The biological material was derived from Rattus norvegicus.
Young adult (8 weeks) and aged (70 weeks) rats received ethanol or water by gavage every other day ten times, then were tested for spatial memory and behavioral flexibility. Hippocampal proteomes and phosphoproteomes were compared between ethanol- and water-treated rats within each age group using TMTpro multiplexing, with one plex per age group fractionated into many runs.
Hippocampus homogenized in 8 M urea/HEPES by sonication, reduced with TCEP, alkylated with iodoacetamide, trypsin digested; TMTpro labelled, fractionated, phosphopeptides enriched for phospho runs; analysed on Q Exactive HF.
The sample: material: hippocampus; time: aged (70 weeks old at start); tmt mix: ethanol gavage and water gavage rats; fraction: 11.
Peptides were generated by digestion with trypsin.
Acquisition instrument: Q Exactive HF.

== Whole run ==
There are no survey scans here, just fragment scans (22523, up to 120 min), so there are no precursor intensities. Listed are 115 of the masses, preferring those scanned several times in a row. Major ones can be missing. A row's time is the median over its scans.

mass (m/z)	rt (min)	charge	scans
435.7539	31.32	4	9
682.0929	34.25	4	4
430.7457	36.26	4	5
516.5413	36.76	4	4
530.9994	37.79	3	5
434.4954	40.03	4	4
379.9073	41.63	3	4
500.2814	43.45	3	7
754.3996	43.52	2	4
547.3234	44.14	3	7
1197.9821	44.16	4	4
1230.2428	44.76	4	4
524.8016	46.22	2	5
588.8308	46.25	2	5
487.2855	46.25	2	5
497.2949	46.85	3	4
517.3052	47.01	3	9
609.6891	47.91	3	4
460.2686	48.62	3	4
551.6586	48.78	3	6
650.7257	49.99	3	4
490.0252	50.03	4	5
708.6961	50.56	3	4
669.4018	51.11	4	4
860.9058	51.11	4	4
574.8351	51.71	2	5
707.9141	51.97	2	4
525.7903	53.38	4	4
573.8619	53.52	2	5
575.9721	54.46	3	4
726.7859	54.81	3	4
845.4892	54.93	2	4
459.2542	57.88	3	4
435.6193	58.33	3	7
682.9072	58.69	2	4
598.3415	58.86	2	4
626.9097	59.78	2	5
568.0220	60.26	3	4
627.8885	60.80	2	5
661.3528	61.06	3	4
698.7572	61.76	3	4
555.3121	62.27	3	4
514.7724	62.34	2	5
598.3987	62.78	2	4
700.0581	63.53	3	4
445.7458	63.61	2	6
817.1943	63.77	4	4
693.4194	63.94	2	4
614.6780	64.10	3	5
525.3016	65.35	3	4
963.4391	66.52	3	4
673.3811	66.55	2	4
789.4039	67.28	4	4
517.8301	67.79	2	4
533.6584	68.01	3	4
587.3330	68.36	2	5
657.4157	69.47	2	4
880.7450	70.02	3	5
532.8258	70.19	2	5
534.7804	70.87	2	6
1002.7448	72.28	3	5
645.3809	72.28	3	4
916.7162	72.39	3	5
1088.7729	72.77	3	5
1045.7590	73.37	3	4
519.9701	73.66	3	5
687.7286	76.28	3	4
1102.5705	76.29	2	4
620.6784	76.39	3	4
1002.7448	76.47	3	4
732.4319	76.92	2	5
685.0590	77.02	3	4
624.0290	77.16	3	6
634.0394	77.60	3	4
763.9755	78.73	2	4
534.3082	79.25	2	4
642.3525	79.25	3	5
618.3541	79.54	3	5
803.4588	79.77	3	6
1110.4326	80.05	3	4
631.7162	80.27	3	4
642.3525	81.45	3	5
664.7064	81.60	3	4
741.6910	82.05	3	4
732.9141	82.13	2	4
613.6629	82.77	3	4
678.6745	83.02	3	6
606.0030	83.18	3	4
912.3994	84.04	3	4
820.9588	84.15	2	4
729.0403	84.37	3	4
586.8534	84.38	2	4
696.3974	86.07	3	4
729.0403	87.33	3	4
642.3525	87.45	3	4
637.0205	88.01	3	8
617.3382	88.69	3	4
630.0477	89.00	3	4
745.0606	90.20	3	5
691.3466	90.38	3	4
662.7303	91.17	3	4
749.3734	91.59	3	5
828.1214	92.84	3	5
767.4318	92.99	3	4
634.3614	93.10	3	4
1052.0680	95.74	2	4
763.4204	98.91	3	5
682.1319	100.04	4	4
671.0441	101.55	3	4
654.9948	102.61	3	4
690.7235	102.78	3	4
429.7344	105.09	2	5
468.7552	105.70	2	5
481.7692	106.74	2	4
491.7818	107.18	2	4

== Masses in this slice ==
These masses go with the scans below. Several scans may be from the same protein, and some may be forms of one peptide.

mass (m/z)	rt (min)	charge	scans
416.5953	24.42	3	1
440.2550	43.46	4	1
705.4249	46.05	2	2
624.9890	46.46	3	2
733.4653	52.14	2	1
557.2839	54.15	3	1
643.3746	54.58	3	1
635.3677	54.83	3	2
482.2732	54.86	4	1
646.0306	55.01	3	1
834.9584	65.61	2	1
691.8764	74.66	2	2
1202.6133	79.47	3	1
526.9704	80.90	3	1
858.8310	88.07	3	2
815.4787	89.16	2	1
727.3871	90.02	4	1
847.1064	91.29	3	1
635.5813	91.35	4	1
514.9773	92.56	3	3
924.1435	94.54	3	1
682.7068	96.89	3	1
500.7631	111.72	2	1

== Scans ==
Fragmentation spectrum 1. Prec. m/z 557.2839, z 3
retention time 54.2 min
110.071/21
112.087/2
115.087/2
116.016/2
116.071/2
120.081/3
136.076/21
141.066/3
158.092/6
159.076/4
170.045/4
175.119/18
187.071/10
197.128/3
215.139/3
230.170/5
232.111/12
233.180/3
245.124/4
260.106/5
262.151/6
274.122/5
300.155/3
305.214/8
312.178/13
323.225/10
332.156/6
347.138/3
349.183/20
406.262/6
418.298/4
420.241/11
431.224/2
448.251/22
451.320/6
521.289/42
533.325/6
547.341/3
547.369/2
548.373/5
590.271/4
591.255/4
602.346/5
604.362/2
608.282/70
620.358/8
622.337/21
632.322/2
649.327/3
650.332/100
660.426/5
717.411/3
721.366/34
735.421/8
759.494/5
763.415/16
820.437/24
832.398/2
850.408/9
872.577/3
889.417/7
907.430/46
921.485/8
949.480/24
Ions assigned:
y1	175.119
y2	262.151
y3	349.183
y4	448.251
y5	608.282
y6	721.366
y7	850.408
y8	907.430
b1	406.262
b2	521.289
b3	650.332
b4	763.415
b5	820.437
b6	949.480
y1-NH3	158.092
y2-NH3	245.124
y3-NH3	332.156
y4-NH3	431.224
y5-H2O	590.271
y5-NH3	591.255
y7-H2O	832.398
y8-H2O	889.417
b3-H2O	632.322
a3	622.337
a4	735.421
a6	921.485
int GE-CO	159.076
int GE	187.071
int C(cam)V-CO	232.111
int C(cam)V	260.106
int IC(cam)	274.122
int EIG	300.155
int C(cam)VS	347.138
immonium R-NH3	112.087
tag ion	305.214
Interpretation: (tmtpro)-TDEIGEIC(cam)VSSR (confidence 0.99)
Protein: Disco-interacting protein 2 homolog B (Dip2b, A0ABK0M0J6)

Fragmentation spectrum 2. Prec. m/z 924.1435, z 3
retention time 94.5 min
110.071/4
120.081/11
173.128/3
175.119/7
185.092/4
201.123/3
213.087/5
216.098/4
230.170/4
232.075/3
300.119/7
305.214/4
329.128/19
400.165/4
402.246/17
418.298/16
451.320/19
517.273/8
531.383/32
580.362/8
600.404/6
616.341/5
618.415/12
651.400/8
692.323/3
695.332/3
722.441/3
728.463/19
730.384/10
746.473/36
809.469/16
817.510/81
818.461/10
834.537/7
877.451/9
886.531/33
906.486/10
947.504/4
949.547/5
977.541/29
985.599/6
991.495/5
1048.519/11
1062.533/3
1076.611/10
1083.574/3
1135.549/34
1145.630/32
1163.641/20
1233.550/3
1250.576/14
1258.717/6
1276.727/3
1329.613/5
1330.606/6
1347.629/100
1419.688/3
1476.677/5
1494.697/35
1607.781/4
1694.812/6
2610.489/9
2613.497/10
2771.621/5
Ions assigned:
y1	175.119
y3	402.246
y4	517.273
y5	616.341
y6	730.384
y7	877.451
y8	991.495
y9	1048.519
y10	1135.549
y11	1250.576
y12	1347.629
y13	1494.697
y14	1607.781
y15	1694.812
b1	418.298
b2	531.383
b3	618.415
b4	746.473
b5	817.510
b6	977.541
b7	1076.611
b8	1163.641
b9	1276.727
y11-NH3	1233.550
y12-H2O	1329.613
y12-NH3	1330.606
y13-H2O	1476.677
b3-H2O	600.404
b4-H2O	728.463
b8-H2O	1145.630
b9-H2O	1258.717
a6	949.547
int IS-CO	173.128
int PD-CO	185.092
int IS	201.123
int PD	213.087
int SQ	216.098
int AC(cam)	232.075
int PDS	300.119
immonium F	120.081
tag ion	305.214
Interpretation: (tmtpro)-LISQAC(cam)VSIFPDSGNFNVDNIR (confidence 0.99)
Protein: T-complex protein 1 subunit theta (Cct8, D4ACB8)

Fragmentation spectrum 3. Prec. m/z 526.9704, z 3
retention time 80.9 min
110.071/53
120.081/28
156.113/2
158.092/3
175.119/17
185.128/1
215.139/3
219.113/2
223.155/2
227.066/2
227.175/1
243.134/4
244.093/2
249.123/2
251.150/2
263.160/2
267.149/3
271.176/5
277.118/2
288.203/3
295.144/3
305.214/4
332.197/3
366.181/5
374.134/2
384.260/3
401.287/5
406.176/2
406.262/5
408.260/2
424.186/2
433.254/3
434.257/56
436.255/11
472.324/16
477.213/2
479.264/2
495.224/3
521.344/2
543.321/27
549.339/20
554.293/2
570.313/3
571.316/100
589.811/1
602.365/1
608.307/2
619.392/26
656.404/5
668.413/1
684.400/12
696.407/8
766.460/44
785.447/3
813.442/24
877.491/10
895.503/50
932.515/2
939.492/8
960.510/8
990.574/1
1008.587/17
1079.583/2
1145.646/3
Ions assigned:
y1	175.119
y2	288.203
y3	401.287
y4	472.324
y5	619.392
y6	766.460
y7	895.503
y8	1008.587
y9	1145.646
b1	434.257
b2	571.316
b3	684.400
b4	813.442
b5	960.510
b6²⁺	554.293
b7²⁺	589.811
y1-NH3	158.092
y2-NH3	271.176
y3-NH3	384.260
y5-NH3	602.365
y7-H2O	877.491
y8-H2O	990.574
a1	406.262
a2	543.321
a3	656.404
a4	785.447
a5	932.515
int AL	185.128
int LE-CO	215.139
int FA	219.113
int HL-CO	223.155
int LL	227.175
int LE	243.134
int EF-CO	249.123
int HL	251.150
int FF-CO	267.149
int EF	277.118
int FF	295.144
int FAL	332.197
int FFA	366.181
int EFF-H2O	406.176
int EFF	424.186
int FFAL	479.264
int EFFA	495.224
immonium H	110.071
immonium F	120.081
tag ion	305.214
Interpretation: (tmtpro)-EHLEFFALLR (confidence 0.99)
Protein: P-type phospholipid transporter (Abca1, A0A8I5ZLK5)

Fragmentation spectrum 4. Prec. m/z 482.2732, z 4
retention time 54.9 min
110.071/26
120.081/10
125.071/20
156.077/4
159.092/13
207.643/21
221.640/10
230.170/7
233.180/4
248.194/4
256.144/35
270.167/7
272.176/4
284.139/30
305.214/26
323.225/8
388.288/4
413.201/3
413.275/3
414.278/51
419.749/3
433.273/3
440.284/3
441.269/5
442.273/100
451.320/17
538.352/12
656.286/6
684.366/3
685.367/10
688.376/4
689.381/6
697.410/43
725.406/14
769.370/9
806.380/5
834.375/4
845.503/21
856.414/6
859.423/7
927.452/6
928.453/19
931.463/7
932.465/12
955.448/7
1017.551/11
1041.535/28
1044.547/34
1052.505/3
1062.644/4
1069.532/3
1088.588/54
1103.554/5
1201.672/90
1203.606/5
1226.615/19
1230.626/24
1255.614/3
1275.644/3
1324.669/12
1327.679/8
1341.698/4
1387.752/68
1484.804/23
Ions assigned:
y1	451.320
y2	538.352
y7	1017.551
y8	1088.588
y9	1201.672
y10	1387.752
y11	1484.804
b1	442.273
b1²⁺	221.640
b2²⁺	270.167
b3	725.406
b4²⁺	419.749
b7	1103.554
b9	1275.644
a1	414.278
a3	697.410
int PW-CO	256.144
int PW	284.139
immonium H	110.071
immonium W	159.092
tag ion	305.214
Interpretation: (tmtpro)-HPWIAGDTALSK(tmtpro), carrying a sodium ion in place of a proton (+21.982 Da) at an undetermined site (confidence 0.90)
Protein: calcium/calmodulin-dependent protein kinase (Camk1d, A6JLY7)

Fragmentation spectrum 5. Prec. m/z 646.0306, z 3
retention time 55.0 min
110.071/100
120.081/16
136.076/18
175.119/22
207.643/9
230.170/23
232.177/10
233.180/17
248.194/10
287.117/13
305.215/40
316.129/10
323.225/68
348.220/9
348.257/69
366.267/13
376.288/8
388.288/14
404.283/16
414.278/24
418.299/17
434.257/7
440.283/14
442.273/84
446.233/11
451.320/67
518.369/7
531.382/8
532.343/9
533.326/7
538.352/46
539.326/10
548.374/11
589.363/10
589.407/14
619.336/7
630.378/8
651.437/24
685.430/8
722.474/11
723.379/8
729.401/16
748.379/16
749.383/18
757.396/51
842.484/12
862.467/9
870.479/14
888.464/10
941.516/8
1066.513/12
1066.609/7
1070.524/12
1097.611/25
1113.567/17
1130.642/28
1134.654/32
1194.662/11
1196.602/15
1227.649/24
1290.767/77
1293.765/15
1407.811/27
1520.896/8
Compared with scan 4, the neutral mass is about 10.01 Da heavier. Shared peaks include that scan's b1, y1 and y2. Moved by the same mass: that scan's b7 to 1113.567.
Ions assigned:
y1	451.320
y2	538.352
y3	651.437
y4	722.474
y8	1066.609
b1	442.273
b2	539.326
b3	757.396
b4	870.479
b5	941.516
b7	1113.567
b8-H2O	1196.602
a1	414.278
a3	729.401
a4	842.484
immonium H	110.071
tag ion	305.215
Interpretation: (tmtpro)-HPW(diox)IAGDTALSK(tmtpro) (confidence 0.90)
Protein: calcium/calmodulin-dependent protein kinase (Camk1d, A6JLY7)

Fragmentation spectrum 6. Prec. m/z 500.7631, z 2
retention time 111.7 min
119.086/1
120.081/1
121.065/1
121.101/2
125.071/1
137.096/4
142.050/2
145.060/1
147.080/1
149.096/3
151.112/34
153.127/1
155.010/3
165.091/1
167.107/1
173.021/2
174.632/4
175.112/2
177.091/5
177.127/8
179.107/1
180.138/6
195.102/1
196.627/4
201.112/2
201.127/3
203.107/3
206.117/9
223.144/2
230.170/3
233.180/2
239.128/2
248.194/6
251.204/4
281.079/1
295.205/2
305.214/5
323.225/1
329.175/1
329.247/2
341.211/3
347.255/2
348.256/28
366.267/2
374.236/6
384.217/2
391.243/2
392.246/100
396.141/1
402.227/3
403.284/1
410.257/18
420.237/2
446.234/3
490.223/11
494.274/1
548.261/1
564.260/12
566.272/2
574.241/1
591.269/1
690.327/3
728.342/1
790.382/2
Ions assigned: -
Interpretation: unidentified

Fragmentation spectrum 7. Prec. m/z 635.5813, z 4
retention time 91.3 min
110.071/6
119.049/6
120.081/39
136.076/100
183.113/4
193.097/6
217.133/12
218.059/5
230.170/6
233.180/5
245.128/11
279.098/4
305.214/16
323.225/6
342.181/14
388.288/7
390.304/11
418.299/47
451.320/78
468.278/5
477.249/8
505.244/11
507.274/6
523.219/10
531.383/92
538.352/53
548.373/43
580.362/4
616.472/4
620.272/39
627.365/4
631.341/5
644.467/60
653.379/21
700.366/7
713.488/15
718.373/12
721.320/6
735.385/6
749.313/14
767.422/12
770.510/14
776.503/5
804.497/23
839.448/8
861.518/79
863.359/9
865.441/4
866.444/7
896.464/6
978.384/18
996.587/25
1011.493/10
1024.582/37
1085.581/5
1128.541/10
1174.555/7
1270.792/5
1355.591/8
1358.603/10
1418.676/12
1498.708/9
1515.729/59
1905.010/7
Ions assigned:
y1	451.320
y2	538.352
y3	653.379
y4	767.422
y5	896.464
y6	1011.493
y7	1174.555
y9	1418.676
y10	1515.729
b1	418.299
b2	531.383
b3	644.467
b4	804.497
b5	861.518
b6	1024.582
y10-NH3	1498.708
a1	390.304
a3	616.472
a4	776.503
a6	996.587
int PF-CO	217.133
int C(cam)G	218.059
int PF	245.128
int YD	279.098
int PPF	342.181
int YPPF	505.244
int PFYD	523.219
int PPFYD	620.272
int PPFYDE	749.313
immonium F	120.081
immonium Y	136.076
tag ion	305.214
Interpretation: (tmtpro)-ILLC(cam)GYPPFYDENDSK(tmtpro) (confidence 0.99)
Protein: calcium/calmodulin-dependent protein kinase (Camk1d, A6JLY7)

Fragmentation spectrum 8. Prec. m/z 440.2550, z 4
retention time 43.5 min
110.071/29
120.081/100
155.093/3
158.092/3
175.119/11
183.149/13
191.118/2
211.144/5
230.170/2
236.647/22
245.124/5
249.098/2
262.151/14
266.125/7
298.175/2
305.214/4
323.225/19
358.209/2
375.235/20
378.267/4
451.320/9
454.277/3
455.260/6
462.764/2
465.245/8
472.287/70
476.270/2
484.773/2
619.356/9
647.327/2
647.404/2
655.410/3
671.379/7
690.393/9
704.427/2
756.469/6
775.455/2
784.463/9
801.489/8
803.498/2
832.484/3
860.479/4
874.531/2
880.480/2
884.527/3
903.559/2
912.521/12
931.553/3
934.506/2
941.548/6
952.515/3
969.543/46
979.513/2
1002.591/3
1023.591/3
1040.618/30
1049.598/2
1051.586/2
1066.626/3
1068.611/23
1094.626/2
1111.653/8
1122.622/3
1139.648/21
Ions assigned:
y1	175.119
y2	262.151
y3	375.235
y4	472.287
y4²⁺	236.647
y5	619.356
y6	690.393
b3	671.379
b4	784.463
b5	912.521
b6	969.543
b7	1068.611
b8	1139.648
y1-NH3	158.092
y2-NH3	245.124
y3-NH3	358.209
y4-H2O	454.277
y4-NH3	455.260
b6-NH3	952.515
b6-H2O²⁺	476.270
b7-NH3	1051.586
b8-NH3	1122.622
a4	756.469
a5	884.527
a6	941.548
a7	1040.618
a8	1111.653
int PI-CO	183.149
int PI	211.144
int PIS	298.175
immonium H	110.071
immonium F	120.081
tag ion	305.214
Interpretation: (tmtpro)-HQTLQGVAFPISR (confidence 0.99)
Protein: Twinfilin-1 (Twf1, Q5RJR2)

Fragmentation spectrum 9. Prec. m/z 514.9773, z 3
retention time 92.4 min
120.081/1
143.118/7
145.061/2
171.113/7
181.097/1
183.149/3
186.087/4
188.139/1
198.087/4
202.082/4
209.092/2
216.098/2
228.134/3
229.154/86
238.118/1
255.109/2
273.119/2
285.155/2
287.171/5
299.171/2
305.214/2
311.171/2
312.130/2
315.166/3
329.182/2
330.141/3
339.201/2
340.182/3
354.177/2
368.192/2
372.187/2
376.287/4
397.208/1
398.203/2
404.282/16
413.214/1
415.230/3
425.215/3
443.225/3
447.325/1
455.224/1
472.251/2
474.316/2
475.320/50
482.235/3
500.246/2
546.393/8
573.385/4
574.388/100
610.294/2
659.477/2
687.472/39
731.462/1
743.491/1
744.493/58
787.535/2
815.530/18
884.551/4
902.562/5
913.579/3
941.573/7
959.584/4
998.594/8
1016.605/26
Ions assigned:
y2	229.154
b1	404.282
b2	475.320
b3	574.388
b4	687.472
b5	744.493
b6	815.530
b7	902.562
b8	959.584
b9	1016.605
y3-H2O	339.201
y4-NH3	397.208
b7-H2O	884.551
b8-H2O	941.573
b9-H2O	998.594
a1	376.287
a2	447.325
a3	546.393
a4	659.477
a6	787.535
int AV-CO	143.118
int SG	145.061
int AV	171.113
int GQ	186.087
int GAS-H2O	198.087
int SGG	202.082
int GAS	216.098
int GGI	228.134
int GASG	273.119
int GGIG	285.155
int IGQ	299.171
int SGGI	315.166
int LGAS	329.182
tag ion	305.214
Interpretation: (tmtpro)-VAVLGASGGIGQPL (confidence 0.99)
Protein: Malate dehydrogenase, mitochondrial (Mdh2, P04636)

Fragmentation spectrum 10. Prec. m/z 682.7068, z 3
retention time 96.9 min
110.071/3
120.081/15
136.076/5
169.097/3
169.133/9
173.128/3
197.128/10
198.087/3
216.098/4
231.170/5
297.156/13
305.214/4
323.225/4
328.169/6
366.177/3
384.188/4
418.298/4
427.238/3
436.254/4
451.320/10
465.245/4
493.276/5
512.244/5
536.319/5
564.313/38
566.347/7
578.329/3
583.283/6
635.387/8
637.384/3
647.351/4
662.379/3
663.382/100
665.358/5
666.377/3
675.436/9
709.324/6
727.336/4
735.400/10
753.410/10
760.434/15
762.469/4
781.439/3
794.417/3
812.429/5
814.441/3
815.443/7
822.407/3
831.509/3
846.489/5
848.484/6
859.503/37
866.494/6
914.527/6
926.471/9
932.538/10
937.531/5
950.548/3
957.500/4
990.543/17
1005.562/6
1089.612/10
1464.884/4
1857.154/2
Ions assigned:
y2	231.170
y10	957.500
b1	436.254
b2	493.276
b3	564.313
b4	663.382
b5	760.434
b6	859.503
b7	990.543
b8	1089.612
a3	536.319
a4	635.387
a6	831.509
int PA	169.097
int VP-CO	169.133
int VP	197.128
int QS-H2O	198.087
int QS	216.098
int PAQ	297.156
int PVM	328.169
int PAQS	384.188
int VPVM	427.238
int PAQSQ	512.244
int PAQSQA	583.283
tag ion	305.214
Interpretation: (tmtpro)-MGAVPVMVPAQSQAGSLV (confidence 0.99)
Protein: Endothelial cell-selective adhesion molecule (Esam, Q6AYD4)

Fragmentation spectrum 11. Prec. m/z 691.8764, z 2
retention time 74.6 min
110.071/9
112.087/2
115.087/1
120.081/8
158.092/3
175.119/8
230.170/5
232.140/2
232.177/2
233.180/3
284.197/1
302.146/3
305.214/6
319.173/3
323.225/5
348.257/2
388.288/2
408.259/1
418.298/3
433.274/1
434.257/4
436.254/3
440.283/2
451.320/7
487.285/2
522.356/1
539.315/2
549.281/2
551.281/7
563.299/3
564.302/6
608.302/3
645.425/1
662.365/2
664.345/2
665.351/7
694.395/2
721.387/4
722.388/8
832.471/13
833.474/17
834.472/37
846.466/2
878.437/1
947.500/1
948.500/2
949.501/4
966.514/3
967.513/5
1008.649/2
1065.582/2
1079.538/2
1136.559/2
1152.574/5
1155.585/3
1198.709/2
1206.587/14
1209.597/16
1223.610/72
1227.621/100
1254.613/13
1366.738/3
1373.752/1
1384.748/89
Ions assigned:
y1	175.119
y2	232.140
y3	319.173
y5	549.281
y6	662.365
y8	832.471
y9	947.500
b1	436.254
b2	551.281
b3	608.302
b4	721.387
b5	834.472
y1-NH3	158.092
y3-NH3	302.146
a1	408.259
immonium R-NH3	112.087
tag ion	305.214
Interpretation: (tmtpro)-MDGLLMVSGR (confidence 0.99)
Protein: Disco-interacting protein 2 homolog B (Dip2b, A0ABK0M0J6)

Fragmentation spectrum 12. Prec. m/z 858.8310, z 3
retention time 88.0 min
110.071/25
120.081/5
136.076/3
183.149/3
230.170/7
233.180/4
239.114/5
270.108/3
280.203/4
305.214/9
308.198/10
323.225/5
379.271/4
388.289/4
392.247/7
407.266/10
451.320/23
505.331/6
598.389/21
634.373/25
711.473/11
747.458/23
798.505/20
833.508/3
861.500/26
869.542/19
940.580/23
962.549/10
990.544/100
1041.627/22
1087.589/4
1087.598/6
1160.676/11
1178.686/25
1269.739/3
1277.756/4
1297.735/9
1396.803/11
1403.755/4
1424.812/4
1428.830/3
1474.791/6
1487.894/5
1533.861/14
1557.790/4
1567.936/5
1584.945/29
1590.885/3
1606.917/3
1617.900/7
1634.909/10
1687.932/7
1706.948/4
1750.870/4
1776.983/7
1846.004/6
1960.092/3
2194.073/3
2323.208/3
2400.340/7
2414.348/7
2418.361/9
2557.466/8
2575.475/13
Ions assigned:
y1	451.320
y2	598.389
y3	711.473
y4	798.505
y5	869.542
y6	940.580
y7	1041.627
y8	1178.686
y9	1277.756
y11	1487.894
y12	1584.945
b1	392.247
b2	505.331
b3	634.373
b4	747.458
b5	861.500
b6	990.544
b7	1087.598
b9	1297.735
b10	1396.803
b11	1533.861
b12	1634.909
b14	1776.983
y8-H2O	1160.676
y15-NH3²⁺	962.549
b13-H2O	1687.932
b15-H2O	1846.004
a5	833.508
a9	1269.739
a12	1606.917
int HT	239.114
int PPL	308.198
int PPLV	407.266
immonium H	110.071
immonium F	120.081
tag ion	305.214
Interpretation: (tmtpro)-SIELNEPPLVHTAASLFK(tmtpro) (confidence 0.99)
Protein: Proteasome subunit beta type-6 (Psmb6, P28073)

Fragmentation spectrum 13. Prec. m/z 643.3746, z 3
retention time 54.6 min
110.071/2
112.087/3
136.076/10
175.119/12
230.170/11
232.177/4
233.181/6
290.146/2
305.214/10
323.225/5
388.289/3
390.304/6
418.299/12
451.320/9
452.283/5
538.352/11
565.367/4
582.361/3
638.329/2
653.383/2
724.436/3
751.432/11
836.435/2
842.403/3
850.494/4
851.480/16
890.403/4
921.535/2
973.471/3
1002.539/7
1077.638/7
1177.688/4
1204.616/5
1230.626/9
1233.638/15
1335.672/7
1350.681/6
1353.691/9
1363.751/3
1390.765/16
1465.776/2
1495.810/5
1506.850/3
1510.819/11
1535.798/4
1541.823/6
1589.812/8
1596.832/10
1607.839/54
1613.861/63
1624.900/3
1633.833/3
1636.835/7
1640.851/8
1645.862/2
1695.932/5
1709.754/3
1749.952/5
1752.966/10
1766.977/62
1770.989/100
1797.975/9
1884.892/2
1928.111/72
Ions assigned:
y1	451.320
y2	538.352
y3	653.383
y5	851.480
y8	1177.688
y10	1363.751
y11	1510.819
b1	418.299
b2	565.367
b4	751.432
b5	850.494
b6	921.535
b7	1077.638
b10	1390.765
a1	390.304
parent	1928.111
immonium R-NH3	112.087
tag ion	305.214
Interpretation: (tmtpro)-IFGEVARPTDSK(tmtpro) (confidence 0.99)
Protein: Small ribosomal subunit protein mS33 (Mrps33, Q0ZFS4)

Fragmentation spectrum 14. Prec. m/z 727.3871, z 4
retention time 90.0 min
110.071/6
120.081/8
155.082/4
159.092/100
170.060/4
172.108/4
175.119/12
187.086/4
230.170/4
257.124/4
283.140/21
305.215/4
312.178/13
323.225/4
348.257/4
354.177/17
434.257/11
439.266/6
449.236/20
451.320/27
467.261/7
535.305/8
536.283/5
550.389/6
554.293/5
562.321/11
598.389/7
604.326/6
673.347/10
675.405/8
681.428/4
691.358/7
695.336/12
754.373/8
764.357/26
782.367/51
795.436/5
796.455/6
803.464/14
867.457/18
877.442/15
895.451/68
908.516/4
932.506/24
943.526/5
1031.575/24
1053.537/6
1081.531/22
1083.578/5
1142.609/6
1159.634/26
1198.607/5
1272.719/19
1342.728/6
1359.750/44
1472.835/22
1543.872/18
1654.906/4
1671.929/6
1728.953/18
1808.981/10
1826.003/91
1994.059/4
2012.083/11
Ions assigned:
y1	175.119
y2	312.178
y3	449.236
y4	562.321
y5	675.405
y6	803.464
y7	932.506
y8	1031.575
y9	1159.634
y10	1272.719
y11	1359.750
y12	1472.835
y13	1543.872
y14	1671.929
y15	1728.953
y16	1826.003
y17	2012.083
b1	434.257
b2	535.305
b3	695.336
b4	782.367
b5	895.451
b6	1081.531
y9-NH3	1142.609
y11-NH3	1342.728
y14-NH3	1654.906
y16-NH3	1808.981
y17-H2O	1994.059
b4-H2O	764.357
b5-H2O	877.442
a4	754.373
a5	867.457
a6	1053.537
int PG	155.082
int GQA	257.124
int PGQ	283.140
int PGQA	354.177
int PGQAL	467.261
int PGQALS	554.293
immonium H	110.071
immonium W	159.092
tag ion	305.215
Interpretation: (tmtpro)-ETC(cam)SLWPGQALSLQVEQLLHHR (confidence 0.99)
Protein: Spermidine synthase (Srm, M0RCX8)

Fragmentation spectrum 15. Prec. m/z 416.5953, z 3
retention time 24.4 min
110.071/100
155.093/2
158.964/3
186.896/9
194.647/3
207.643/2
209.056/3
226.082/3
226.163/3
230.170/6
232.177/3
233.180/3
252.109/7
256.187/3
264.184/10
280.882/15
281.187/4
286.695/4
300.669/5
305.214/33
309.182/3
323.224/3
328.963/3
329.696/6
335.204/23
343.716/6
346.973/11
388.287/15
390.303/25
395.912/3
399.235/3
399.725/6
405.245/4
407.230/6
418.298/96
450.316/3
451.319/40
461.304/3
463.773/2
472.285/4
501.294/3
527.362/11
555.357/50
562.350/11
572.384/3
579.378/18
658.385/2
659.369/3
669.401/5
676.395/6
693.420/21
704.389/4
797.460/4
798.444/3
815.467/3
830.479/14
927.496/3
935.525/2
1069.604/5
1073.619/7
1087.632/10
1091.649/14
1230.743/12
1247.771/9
Ions assigned:
y1	451.319
y1²⁺	226.163
y3	579.378
y6	830.479
b1	418.298
b4	669.401
b4²⁺	335.204
b6	797.460
b6²⁺	399.235
y3-NH3	562.350
y6-NH3²⁺	407.230
a1	390.303
parent	1247.771
int GGH	252.109
immonium H	110.071
tag ion	305.214
Interpretation: (tmtpro)-IGGHAGK(tmtpro) (confidence 0.45); other (confidence 0.55)
Protein: Malate dehydrogenase, mitochondrial (Mdh2, P04636), if the peptide is right

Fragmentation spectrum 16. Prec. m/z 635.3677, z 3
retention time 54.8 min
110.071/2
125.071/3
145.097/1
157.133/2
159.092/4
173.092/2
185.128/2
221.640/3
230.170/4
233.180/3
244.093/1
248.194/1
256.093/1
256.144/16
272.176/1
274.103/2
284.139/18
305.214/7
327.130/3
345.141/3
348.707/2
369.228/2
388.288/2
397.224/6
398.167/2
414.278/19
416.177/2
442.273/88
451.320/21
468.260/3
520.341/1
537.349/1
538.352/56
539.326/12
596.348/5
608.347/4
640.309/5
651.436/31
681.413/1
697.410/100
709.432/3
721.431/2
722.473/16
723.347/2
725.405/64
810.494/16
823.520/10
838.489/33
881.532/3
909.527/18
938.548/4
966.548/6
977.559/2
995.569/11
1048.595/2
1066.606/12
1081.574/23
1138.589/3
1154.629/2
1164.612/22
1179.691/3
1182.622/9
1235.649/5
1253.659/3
Relative to scan 4, this peptide measures about 21.98 Da lighter. The peaks in common include scan 4's b1, b1²⁺, b3, y1 and y2. Moved by the same mass: scan 4's b7 to 1081.574, b9 to 1253.659, y7 to 995.569, y8 to 1066.606, y9 to 1179.691.
Ions assigned:
y1	451.320
y2	538.352
y3	651.436
y4	722.473
y5	823.520
y6	938.548
y7	995.569
y8	1066.606
y9	1179.691
b1	442.273
b1²⁺	221.640
b2	539.326
b3	725.405
b4	838.489
b5	909.527
b6	966.548
b7	1081.574
b8	1182.622
b9	1253.659
y2-H2O	520.341
y7-H2O	977.559
y8-H2O	1048.595
b8-H2O	1164.612
b9-H2O	1235.649
a1	414.278
a3	697.410
a4	810.494
a5	881.532
a8	1154.629
int TA-CO	145.097
int IA-CO	157.133
int TA	173.092
int IA	185.128
int AGD	244.093
int GDT-H2O	256.093
int PW-CO	256.144
int GDT	274.103
int PW	284.139
int AGDT	345.141
int PWI	397.224
int PWIA	468.260
int PWIAGD	640.309
immonium H	110.071
immonium W	159.092
tag ion	305.214
Interpretation: (tmtpro)-HPWIAGDTALSK(tmtpro) (confidence 0.99)
Protein: calcium/calmodulin-dependent protein kinase (Camk1d, A6JLY7)

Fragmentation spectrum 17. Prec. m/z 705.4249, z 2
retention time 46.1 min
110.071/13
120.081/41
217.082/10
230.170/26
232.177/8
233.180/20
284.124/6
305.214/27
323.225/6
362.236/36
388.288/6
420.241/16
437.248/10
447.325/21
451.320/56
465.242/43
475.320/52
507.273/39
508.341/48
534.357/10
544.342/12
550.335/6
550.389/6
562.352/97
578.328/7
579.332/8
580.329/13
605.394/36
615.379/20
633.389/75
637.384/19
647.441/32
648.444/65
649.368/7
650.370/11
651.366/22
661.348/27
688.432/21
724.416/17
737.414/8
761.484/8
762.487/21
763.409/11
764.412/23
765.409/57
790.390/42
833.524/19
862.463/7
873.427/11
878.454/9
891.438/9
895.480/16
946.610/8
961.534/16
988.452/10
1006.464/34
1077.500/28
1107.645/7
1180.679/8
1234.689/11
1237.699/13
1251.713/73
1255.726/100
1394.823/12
Ions assigned:
y1	451.320
y2	550.389
y3	647.441
y4	761.484
b1	465.242
b2	578.328
b3	649.368
b4	763.409
a1	437.248
a2	550.335
tag ion	305.214
Interpretation: (tmtpro)-C(cam)IANPVK(tmtpro) (confidence 0.90)
Protein: Isoaspartyl peptidase/L-asparaginase (Asrgl1, Q8VI04)

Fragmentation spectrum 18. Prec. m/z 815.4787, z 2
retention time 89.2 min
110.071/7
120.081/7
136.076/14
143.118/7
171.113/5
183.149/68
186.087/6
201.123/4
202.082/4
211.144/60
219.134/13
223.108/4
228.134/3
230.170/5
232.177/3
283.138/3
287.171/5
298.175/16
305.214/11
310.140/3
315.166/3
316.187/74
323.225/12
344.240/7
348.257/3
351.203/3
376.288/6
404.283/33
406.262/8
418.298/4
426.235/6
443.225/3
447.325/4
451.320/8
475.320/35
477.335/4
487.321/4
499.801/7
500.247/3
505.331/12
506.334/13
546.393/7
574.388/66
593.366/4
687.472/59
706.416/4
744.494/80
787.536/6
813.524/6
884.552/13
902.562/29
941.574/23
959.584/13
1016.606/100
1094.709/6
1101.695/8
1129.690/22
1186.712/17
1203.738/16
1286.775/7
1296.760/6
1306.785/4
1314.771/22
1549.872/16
Against scan 9, the neutral mass is about 87.03 Da heavier. Shared peaks include scan 9's b1, b2, b3, b4, b5, b7, b8 and b9. Shifted by that mass: scan 9's y2 to 316.187 (y3 here).
Ions assigned:
y2	219.134
y3	316.187
b1	404.283
b2	475.320
b3	574.388
b4	687.472
b5	744.494
b7	902.562
b8	959.584
b9	1016.606
b10	1129.690
b11	1186.712
b12	1314.771
y2-H2O	201.123
y3-H2O	298.175
y4-H2O	426.235
b7-H2O	884.552
b8-H2O	941.574
b12-H2O	1296.760
a1	376.288
a2	447.325
a3	546.393
a10	1101.695
a12	1286.775
int AV-CO	143.118
int AV	171.113
int PL-CO	183.149
int GQ	186.087
int SGG	202.082
int PL	211.144
int GGI	228.134
int GQP	283.138
int SGGI	315.166
tag ion	305.214
Interpretation: (tmtpro)-VAVLGASGGIGQPLS (confidence 0.99)
Protein: Malate dehydrogenase, mitochondrial (Mdh2, P04636)

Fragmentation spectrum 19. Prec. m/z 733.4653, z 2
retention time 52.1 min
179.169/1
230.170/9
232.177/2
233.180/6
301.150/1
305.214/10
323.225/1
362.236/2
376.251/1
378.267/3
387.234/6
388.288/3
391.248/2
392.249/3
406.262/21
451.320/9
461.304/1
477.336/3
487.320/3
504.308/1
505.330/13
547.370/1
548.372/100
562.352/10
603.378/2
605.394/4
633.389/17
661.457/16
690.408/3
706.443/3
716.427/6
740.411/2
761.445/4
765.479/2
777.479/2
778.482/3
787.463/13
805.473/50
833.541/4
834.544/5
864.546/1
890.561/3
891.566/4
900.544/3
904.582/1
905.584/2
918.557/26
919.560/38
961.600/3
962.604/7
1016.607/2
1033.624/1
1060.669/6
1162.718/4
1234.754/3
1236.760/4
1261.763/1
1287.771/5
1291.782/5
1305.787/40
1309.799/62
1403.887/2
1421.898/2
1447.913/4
Ions assigned:
y1	451.320
y2	548.372
y3	661.457
y5	833.541
y6	904.582
y7	961.600
y8	1060.669
b1	406.262
b2	505.330
b3	562.352
b4	633.389
b6	805.473
b7	918.557
b2-H2O	487.320
b5-H2O	716.427
b6-H2O	787.463
b7-H2O	900.544
a1	378.267
a2	477.336
a4	605.394
a6	777.479
a7	890.561
int GATA	301.150
tag ion	305.214
Interpretation: (tmtpro)-TVGATALPK(tmtpro) (confidence 0.99)
Protein: T-complex protein 1 subunit theta (Cct8, D4ACB8)

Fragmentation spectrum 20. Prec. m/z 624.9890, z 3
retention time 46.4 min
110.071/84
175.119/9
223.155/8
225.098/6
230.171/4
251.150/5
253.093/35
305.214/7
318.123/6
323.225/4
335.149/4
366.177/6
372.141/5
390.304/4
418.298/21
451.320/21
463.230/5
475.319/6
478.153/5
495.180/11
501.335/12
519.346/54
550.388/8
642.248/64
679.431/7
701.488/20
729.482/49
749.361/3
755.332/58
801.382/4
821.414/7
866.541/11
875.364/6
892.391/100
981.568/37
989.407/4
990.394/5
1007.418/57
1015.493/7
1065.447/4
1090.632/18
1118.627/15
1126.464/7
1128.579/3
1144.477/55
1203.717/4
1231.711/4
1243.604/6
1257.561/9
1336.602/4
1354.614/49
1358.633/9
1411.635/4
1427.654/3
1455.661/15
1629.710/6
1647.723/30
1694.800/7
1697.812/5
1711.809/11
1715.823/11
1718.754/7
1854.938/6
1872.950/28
Ions assigned:
y1	175.119
y2	335.149
y3	495.180
y4	642.248
y5	755.332
y6	892.391
y7	1007.418
y8	1144.477
y9	1257.561
y10	1354.614
y11	1455.661
b1	418.298
b2	519.346
b4	729.482
b5	866.541
b6	981.568
b7	1118.627
b8	1231.711
y2-NH3	318.123
y3-NH3	478.153
y6-NH3	875.364
y7-H2O	989.407
y7-NH3	990.394
y8-H2O	1126.464
y10-H2O	1336.602
b2-H2O	501.335
a1	390.304
a4	701.488
a7	1090.632
a8	1203.717
parent	1872.950
int IH-CO	223.155
int HD-CO	225.098
int IH	251.150
int HD	253.093
int IHD	366.177
int PIHD	463.230
immonium H	110.071
tag ion	305.214
Interpretation: (tmtpro)-LTPIHDHIFC(cam)C(cam)R (confidence 0.99)
Protein: Proteasome subunit beta type-6 (Psmb6, P28073)

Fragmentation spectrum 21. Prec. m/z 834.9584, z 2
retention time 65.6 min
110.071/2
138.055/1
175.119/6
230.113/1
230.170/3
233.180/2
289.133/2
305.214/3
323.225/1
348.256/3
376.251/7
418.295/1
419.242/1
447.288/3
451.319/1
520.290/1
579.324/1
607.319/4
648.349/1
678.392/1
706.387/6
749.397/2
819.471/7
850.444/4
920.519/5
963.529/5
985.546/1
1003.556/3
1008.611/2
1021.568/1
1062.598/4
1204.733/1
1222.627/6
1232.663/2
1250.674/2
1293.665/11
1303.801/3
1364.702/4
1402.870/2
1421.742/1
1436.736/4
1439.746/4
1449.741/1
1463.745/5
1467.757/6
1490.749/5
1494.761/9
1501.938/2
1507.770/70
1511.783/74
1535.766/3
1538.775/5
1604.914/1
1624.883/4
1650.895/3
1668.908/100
Ions assigned:
y1	175.119
y3	419.242
y4	520.290
y5	648.349
y6	749.397
y7	850.444
y8	963.529
y9	1062.598
y10	1222.627
y11	1293.665
b1	376.251
b2	447.288
b3	607.319
b4	706.387
b5	819.471
b6	920.519
b7	1021.568
b9	1250.674
y2-NH3	289.133
b7-H2O	1003.556
b9-H2O	1232.663
a1	348.256
a3	579.324
a4	678.392
parent	1668.908
tag ion	305.214
Interpretation: (tmtpro)-AAC(cam)VLTTQTLMR (confidence 0.99)
Protein: Disco-interacting protein 2 homolog B (Dip2b, A0ABK0M0J6)

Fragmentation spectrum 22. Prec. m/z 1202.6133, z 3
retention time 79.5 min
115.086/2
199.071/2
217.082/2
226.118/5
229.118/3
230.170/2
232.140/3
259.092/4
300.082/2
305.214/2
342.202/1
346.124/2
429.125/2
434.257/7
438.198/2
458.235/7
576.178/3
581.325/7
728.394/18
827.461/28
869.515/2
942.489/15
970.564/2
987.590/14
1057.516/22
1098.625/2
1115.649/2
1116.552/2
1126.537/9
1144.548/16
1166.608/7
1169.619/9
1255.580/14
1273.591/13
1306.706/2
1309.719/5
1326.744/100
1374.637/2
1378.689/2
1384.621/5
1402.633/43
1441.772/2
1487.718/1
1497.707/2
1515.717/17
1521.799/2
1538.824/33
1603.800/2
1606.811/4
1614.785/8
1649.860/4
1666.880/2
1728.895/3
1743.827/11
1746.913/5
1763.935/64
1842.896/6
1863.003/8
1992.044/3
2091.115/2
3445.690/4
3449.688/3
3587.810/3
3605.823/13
Ions assigned:
y2	232.140
y4	458.235
y6	987.590
y7	1115.649
y9	1326.744
y10	1441.772
y11	1538.824
y12	1666.880
y13	1763.935
y14	1863.003
y15	1992.044
y16	2091.115
b1	434.257
b2	581.325
b3	728.394
b4	827.461
b5	942.489
b6	1057.516
b7	1144.548
b8	1273.591
b9	1402.633
b10	1515.717
b11	1614.785
b12	1743.827
b13	1842.896
y6-NH3	970.564
y7-NH3	1098.625
y9-NH3	1309.719
y11-NH3	1521.799
y12-NH3	1649.860
y13-NH3	1746.913
b7-H2O	1126.537
b8-H2O	1255.580
b9-H2O	1384.621
b10-H2O	1497.707
a7	1116.552
a9	1374.637
a10	1487.718
parent	3605.823
int SE-H2O	199.071
int SE	217.082
int PQ	226.118
int VE	229.118
int EE	259.092
int EIV	342.202
int SEE	346.124
int PQPD	438.198
int PNQPK(tmtpro)	869.515
tag ion	305.214
Interpretation: (tmtpro)-EFFVDDSEEIVEVPQPDPNQPK(tmtpro)PEGR (confidence 0.99)
Protein: Disco-interacting protein 2 homolog B (Dip2b, A0ABK0M0J6)

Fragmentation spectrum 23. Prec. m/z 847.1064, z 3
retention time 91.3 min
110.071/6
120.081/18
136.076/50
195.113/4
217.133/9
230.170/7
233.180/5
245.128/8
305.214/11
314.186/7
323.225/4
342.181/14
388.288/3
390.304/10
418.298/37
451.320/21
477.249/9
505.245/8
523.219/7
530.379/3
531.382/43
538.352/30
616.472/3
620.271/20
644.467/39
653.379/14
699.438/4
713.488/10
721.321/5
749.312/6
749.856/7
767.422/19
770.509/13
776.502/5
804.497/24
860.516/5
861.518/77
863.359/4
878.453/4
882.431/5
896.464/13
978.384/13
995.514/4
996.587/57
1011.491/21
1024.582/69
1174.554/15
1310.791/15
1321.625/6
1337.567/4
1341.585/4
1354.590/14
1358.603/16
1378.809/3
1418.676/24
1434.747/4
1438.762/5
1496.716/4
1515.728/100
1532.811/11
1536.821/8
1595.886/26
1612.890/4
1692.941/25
The same neutral mass as scan 7, in a different charge state and at about the same time. Recurring here: scan 7's y2, y3, y4, y5, y6, y7, y9 and y10.
Ions assigned:
y1	451.320
y2	538.352
y3	653.379
y4	767.422
y5	896.464
y6	1011.491
y7	1174.554
y8	1321.625
y9	1418.676
y10	1515.728
b1	418.298
b2	531.382
b3	644.467
b4	804.497
b5	861.518
b6	1024.582
y5-H2O	878.453
y10-NH3²⁺	749.856
a1	390.304
a3	616.472
a4	776.502
a6	996.587
int PP	195.113
int PF-CO	217.133
int PF	245.128
int PPF	342.181
int YPPF	505.245
int PFYD	523.219
int PPFYD	620.271
int PPFYDE	749.312
immonium F	120.081
immonium Y	136.076
tag ion	305.214
Interpretation: (tmtpro)-ILLC(cam)GYPPFYDENDSK(tmtpro) (confidence 0.99)
Protein: calcium/calmodulin-dependent protein kinase (Camk1d, A6JLY7)

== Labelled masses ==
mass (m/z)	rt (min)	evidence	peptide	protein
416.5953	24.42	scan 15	(tmtpro)-IGGHAGK(tmtpro) (only a guess)	Mdh2, if the peptide is right
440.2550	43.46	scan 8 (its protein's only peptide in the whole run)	(tmtpro)-HQTLQGVAFPISR	Twf1 (rests on one peptide)
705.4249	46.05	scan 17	(tmtpro)-C(cam)IANPVK(tmtpro)	Asrgl1
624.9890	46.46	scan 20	(tmtpro)-LTPIHDHIFC(cam)C(cam)R	Psmb6
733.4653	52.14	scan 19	(tmtpro)-TVGATALPK(tmtpro)	Cct8
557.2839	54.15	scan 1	(tmtpro)-TDEIGEIC(cam)VSSR	Dip2b
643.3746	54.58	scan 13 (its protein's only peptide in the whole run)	(tmtpro)-IFGEVARPTDSK(tmtpro)	Mrps33 (rests on one peptide)
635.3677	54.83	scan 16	(tmtpro)-HPWIAGDTALSK(tmtpro)	Camk1d
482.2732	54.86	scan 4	(tmtpro)-HPWIAGDTALSK(tmtpro) plus a sodium ion in place of a proton (+21.982 Da), site not determined	Camk1d
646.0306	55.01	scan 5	(tmtpro)-HPW(diox)IAGDTALSK(tmtpro)	Camk1d
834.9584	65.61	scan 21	(tmtpro)-AAC(cam)VLTTQTLMR	Dip2b
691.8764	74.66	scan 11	(tmtpro)-MDGLLMVSGR	Dip2b
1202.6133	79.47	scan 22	(tmtpro)-EFFVDDSEEIVEVPQPDPNQPK(tmtpro)PEGR	Dip2b
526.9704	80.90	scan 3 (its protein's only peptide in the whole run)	(tmtpro)-EHLEFFALLR	Abca1 (rests on one peptide)
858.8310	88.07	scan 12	(tmtpro)-SIELNEPPLVHTAASLFK(tmtpro)	Psmb6
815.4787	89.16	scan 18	(tmtpro)-VAVLGASGGIGQPLS	Mdh2
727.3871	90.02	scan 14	(tmtpro)-ETC(cam)SLWPGQALSLQVEQLLHHR	Srm
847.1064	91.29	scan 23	(tmtpro)-ILLC(cam)GYPPFYDENDSK(tmtpro)	Camk1d
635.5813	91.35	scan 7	(tmtpro)-ILLC(cam)GYPPFYDENDSK(tmtpro)	Camk1d
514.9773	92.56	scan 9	(tmtpro)-VAVLGASGGIGQPL	Mdh2
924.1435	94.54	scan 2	(tmtpro)-LISQAC(cam)VSIFPDSGNFNVDNIR	Cct8
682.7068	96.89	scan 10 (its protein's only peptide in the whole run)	(tmtpro)-MGAVPVMVPAQSQAGSLV	Esam (rests on one peptide)
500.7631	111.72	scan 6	unlabelled	-

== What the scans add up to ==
- Scans 1, 11, 21 and 22: 4 peptides of Disco-interacting protein 2 homolog B (Dip2b, A0ABK0M0J6). These scans cover residues 291-316, 743-754, 809-818 and 1142-1153 of its 1618 residues.
- Scans 2 and 19: 2 peptides of T-complex protein 1 subunit theta (Cct8, D4ACB8). These scans cover residues 182-203 and 327-335 of its 548 residues.
- Scans 4, 5, 7, 16 and 23: 2 peptides of calcium/calmodulin-dependent protein kinase (Camk1d, A6JLY7). These scans cover residues 213-228 and 276-287 of its 385 residues.
- Scans 9 and 18: 2 peptides of Malate dehydrogenase, mitochondrial (Mdh2, P04636). These scans cover residues 27-41 of its 338 residues. Scan 15 may belong here too.
- Scans 12 and 20: 2 peptides of Proteasome subunit beta type-6 (Psmb6, P28073). These scans cover residues 67-78 and 100-117 of its 238 residues.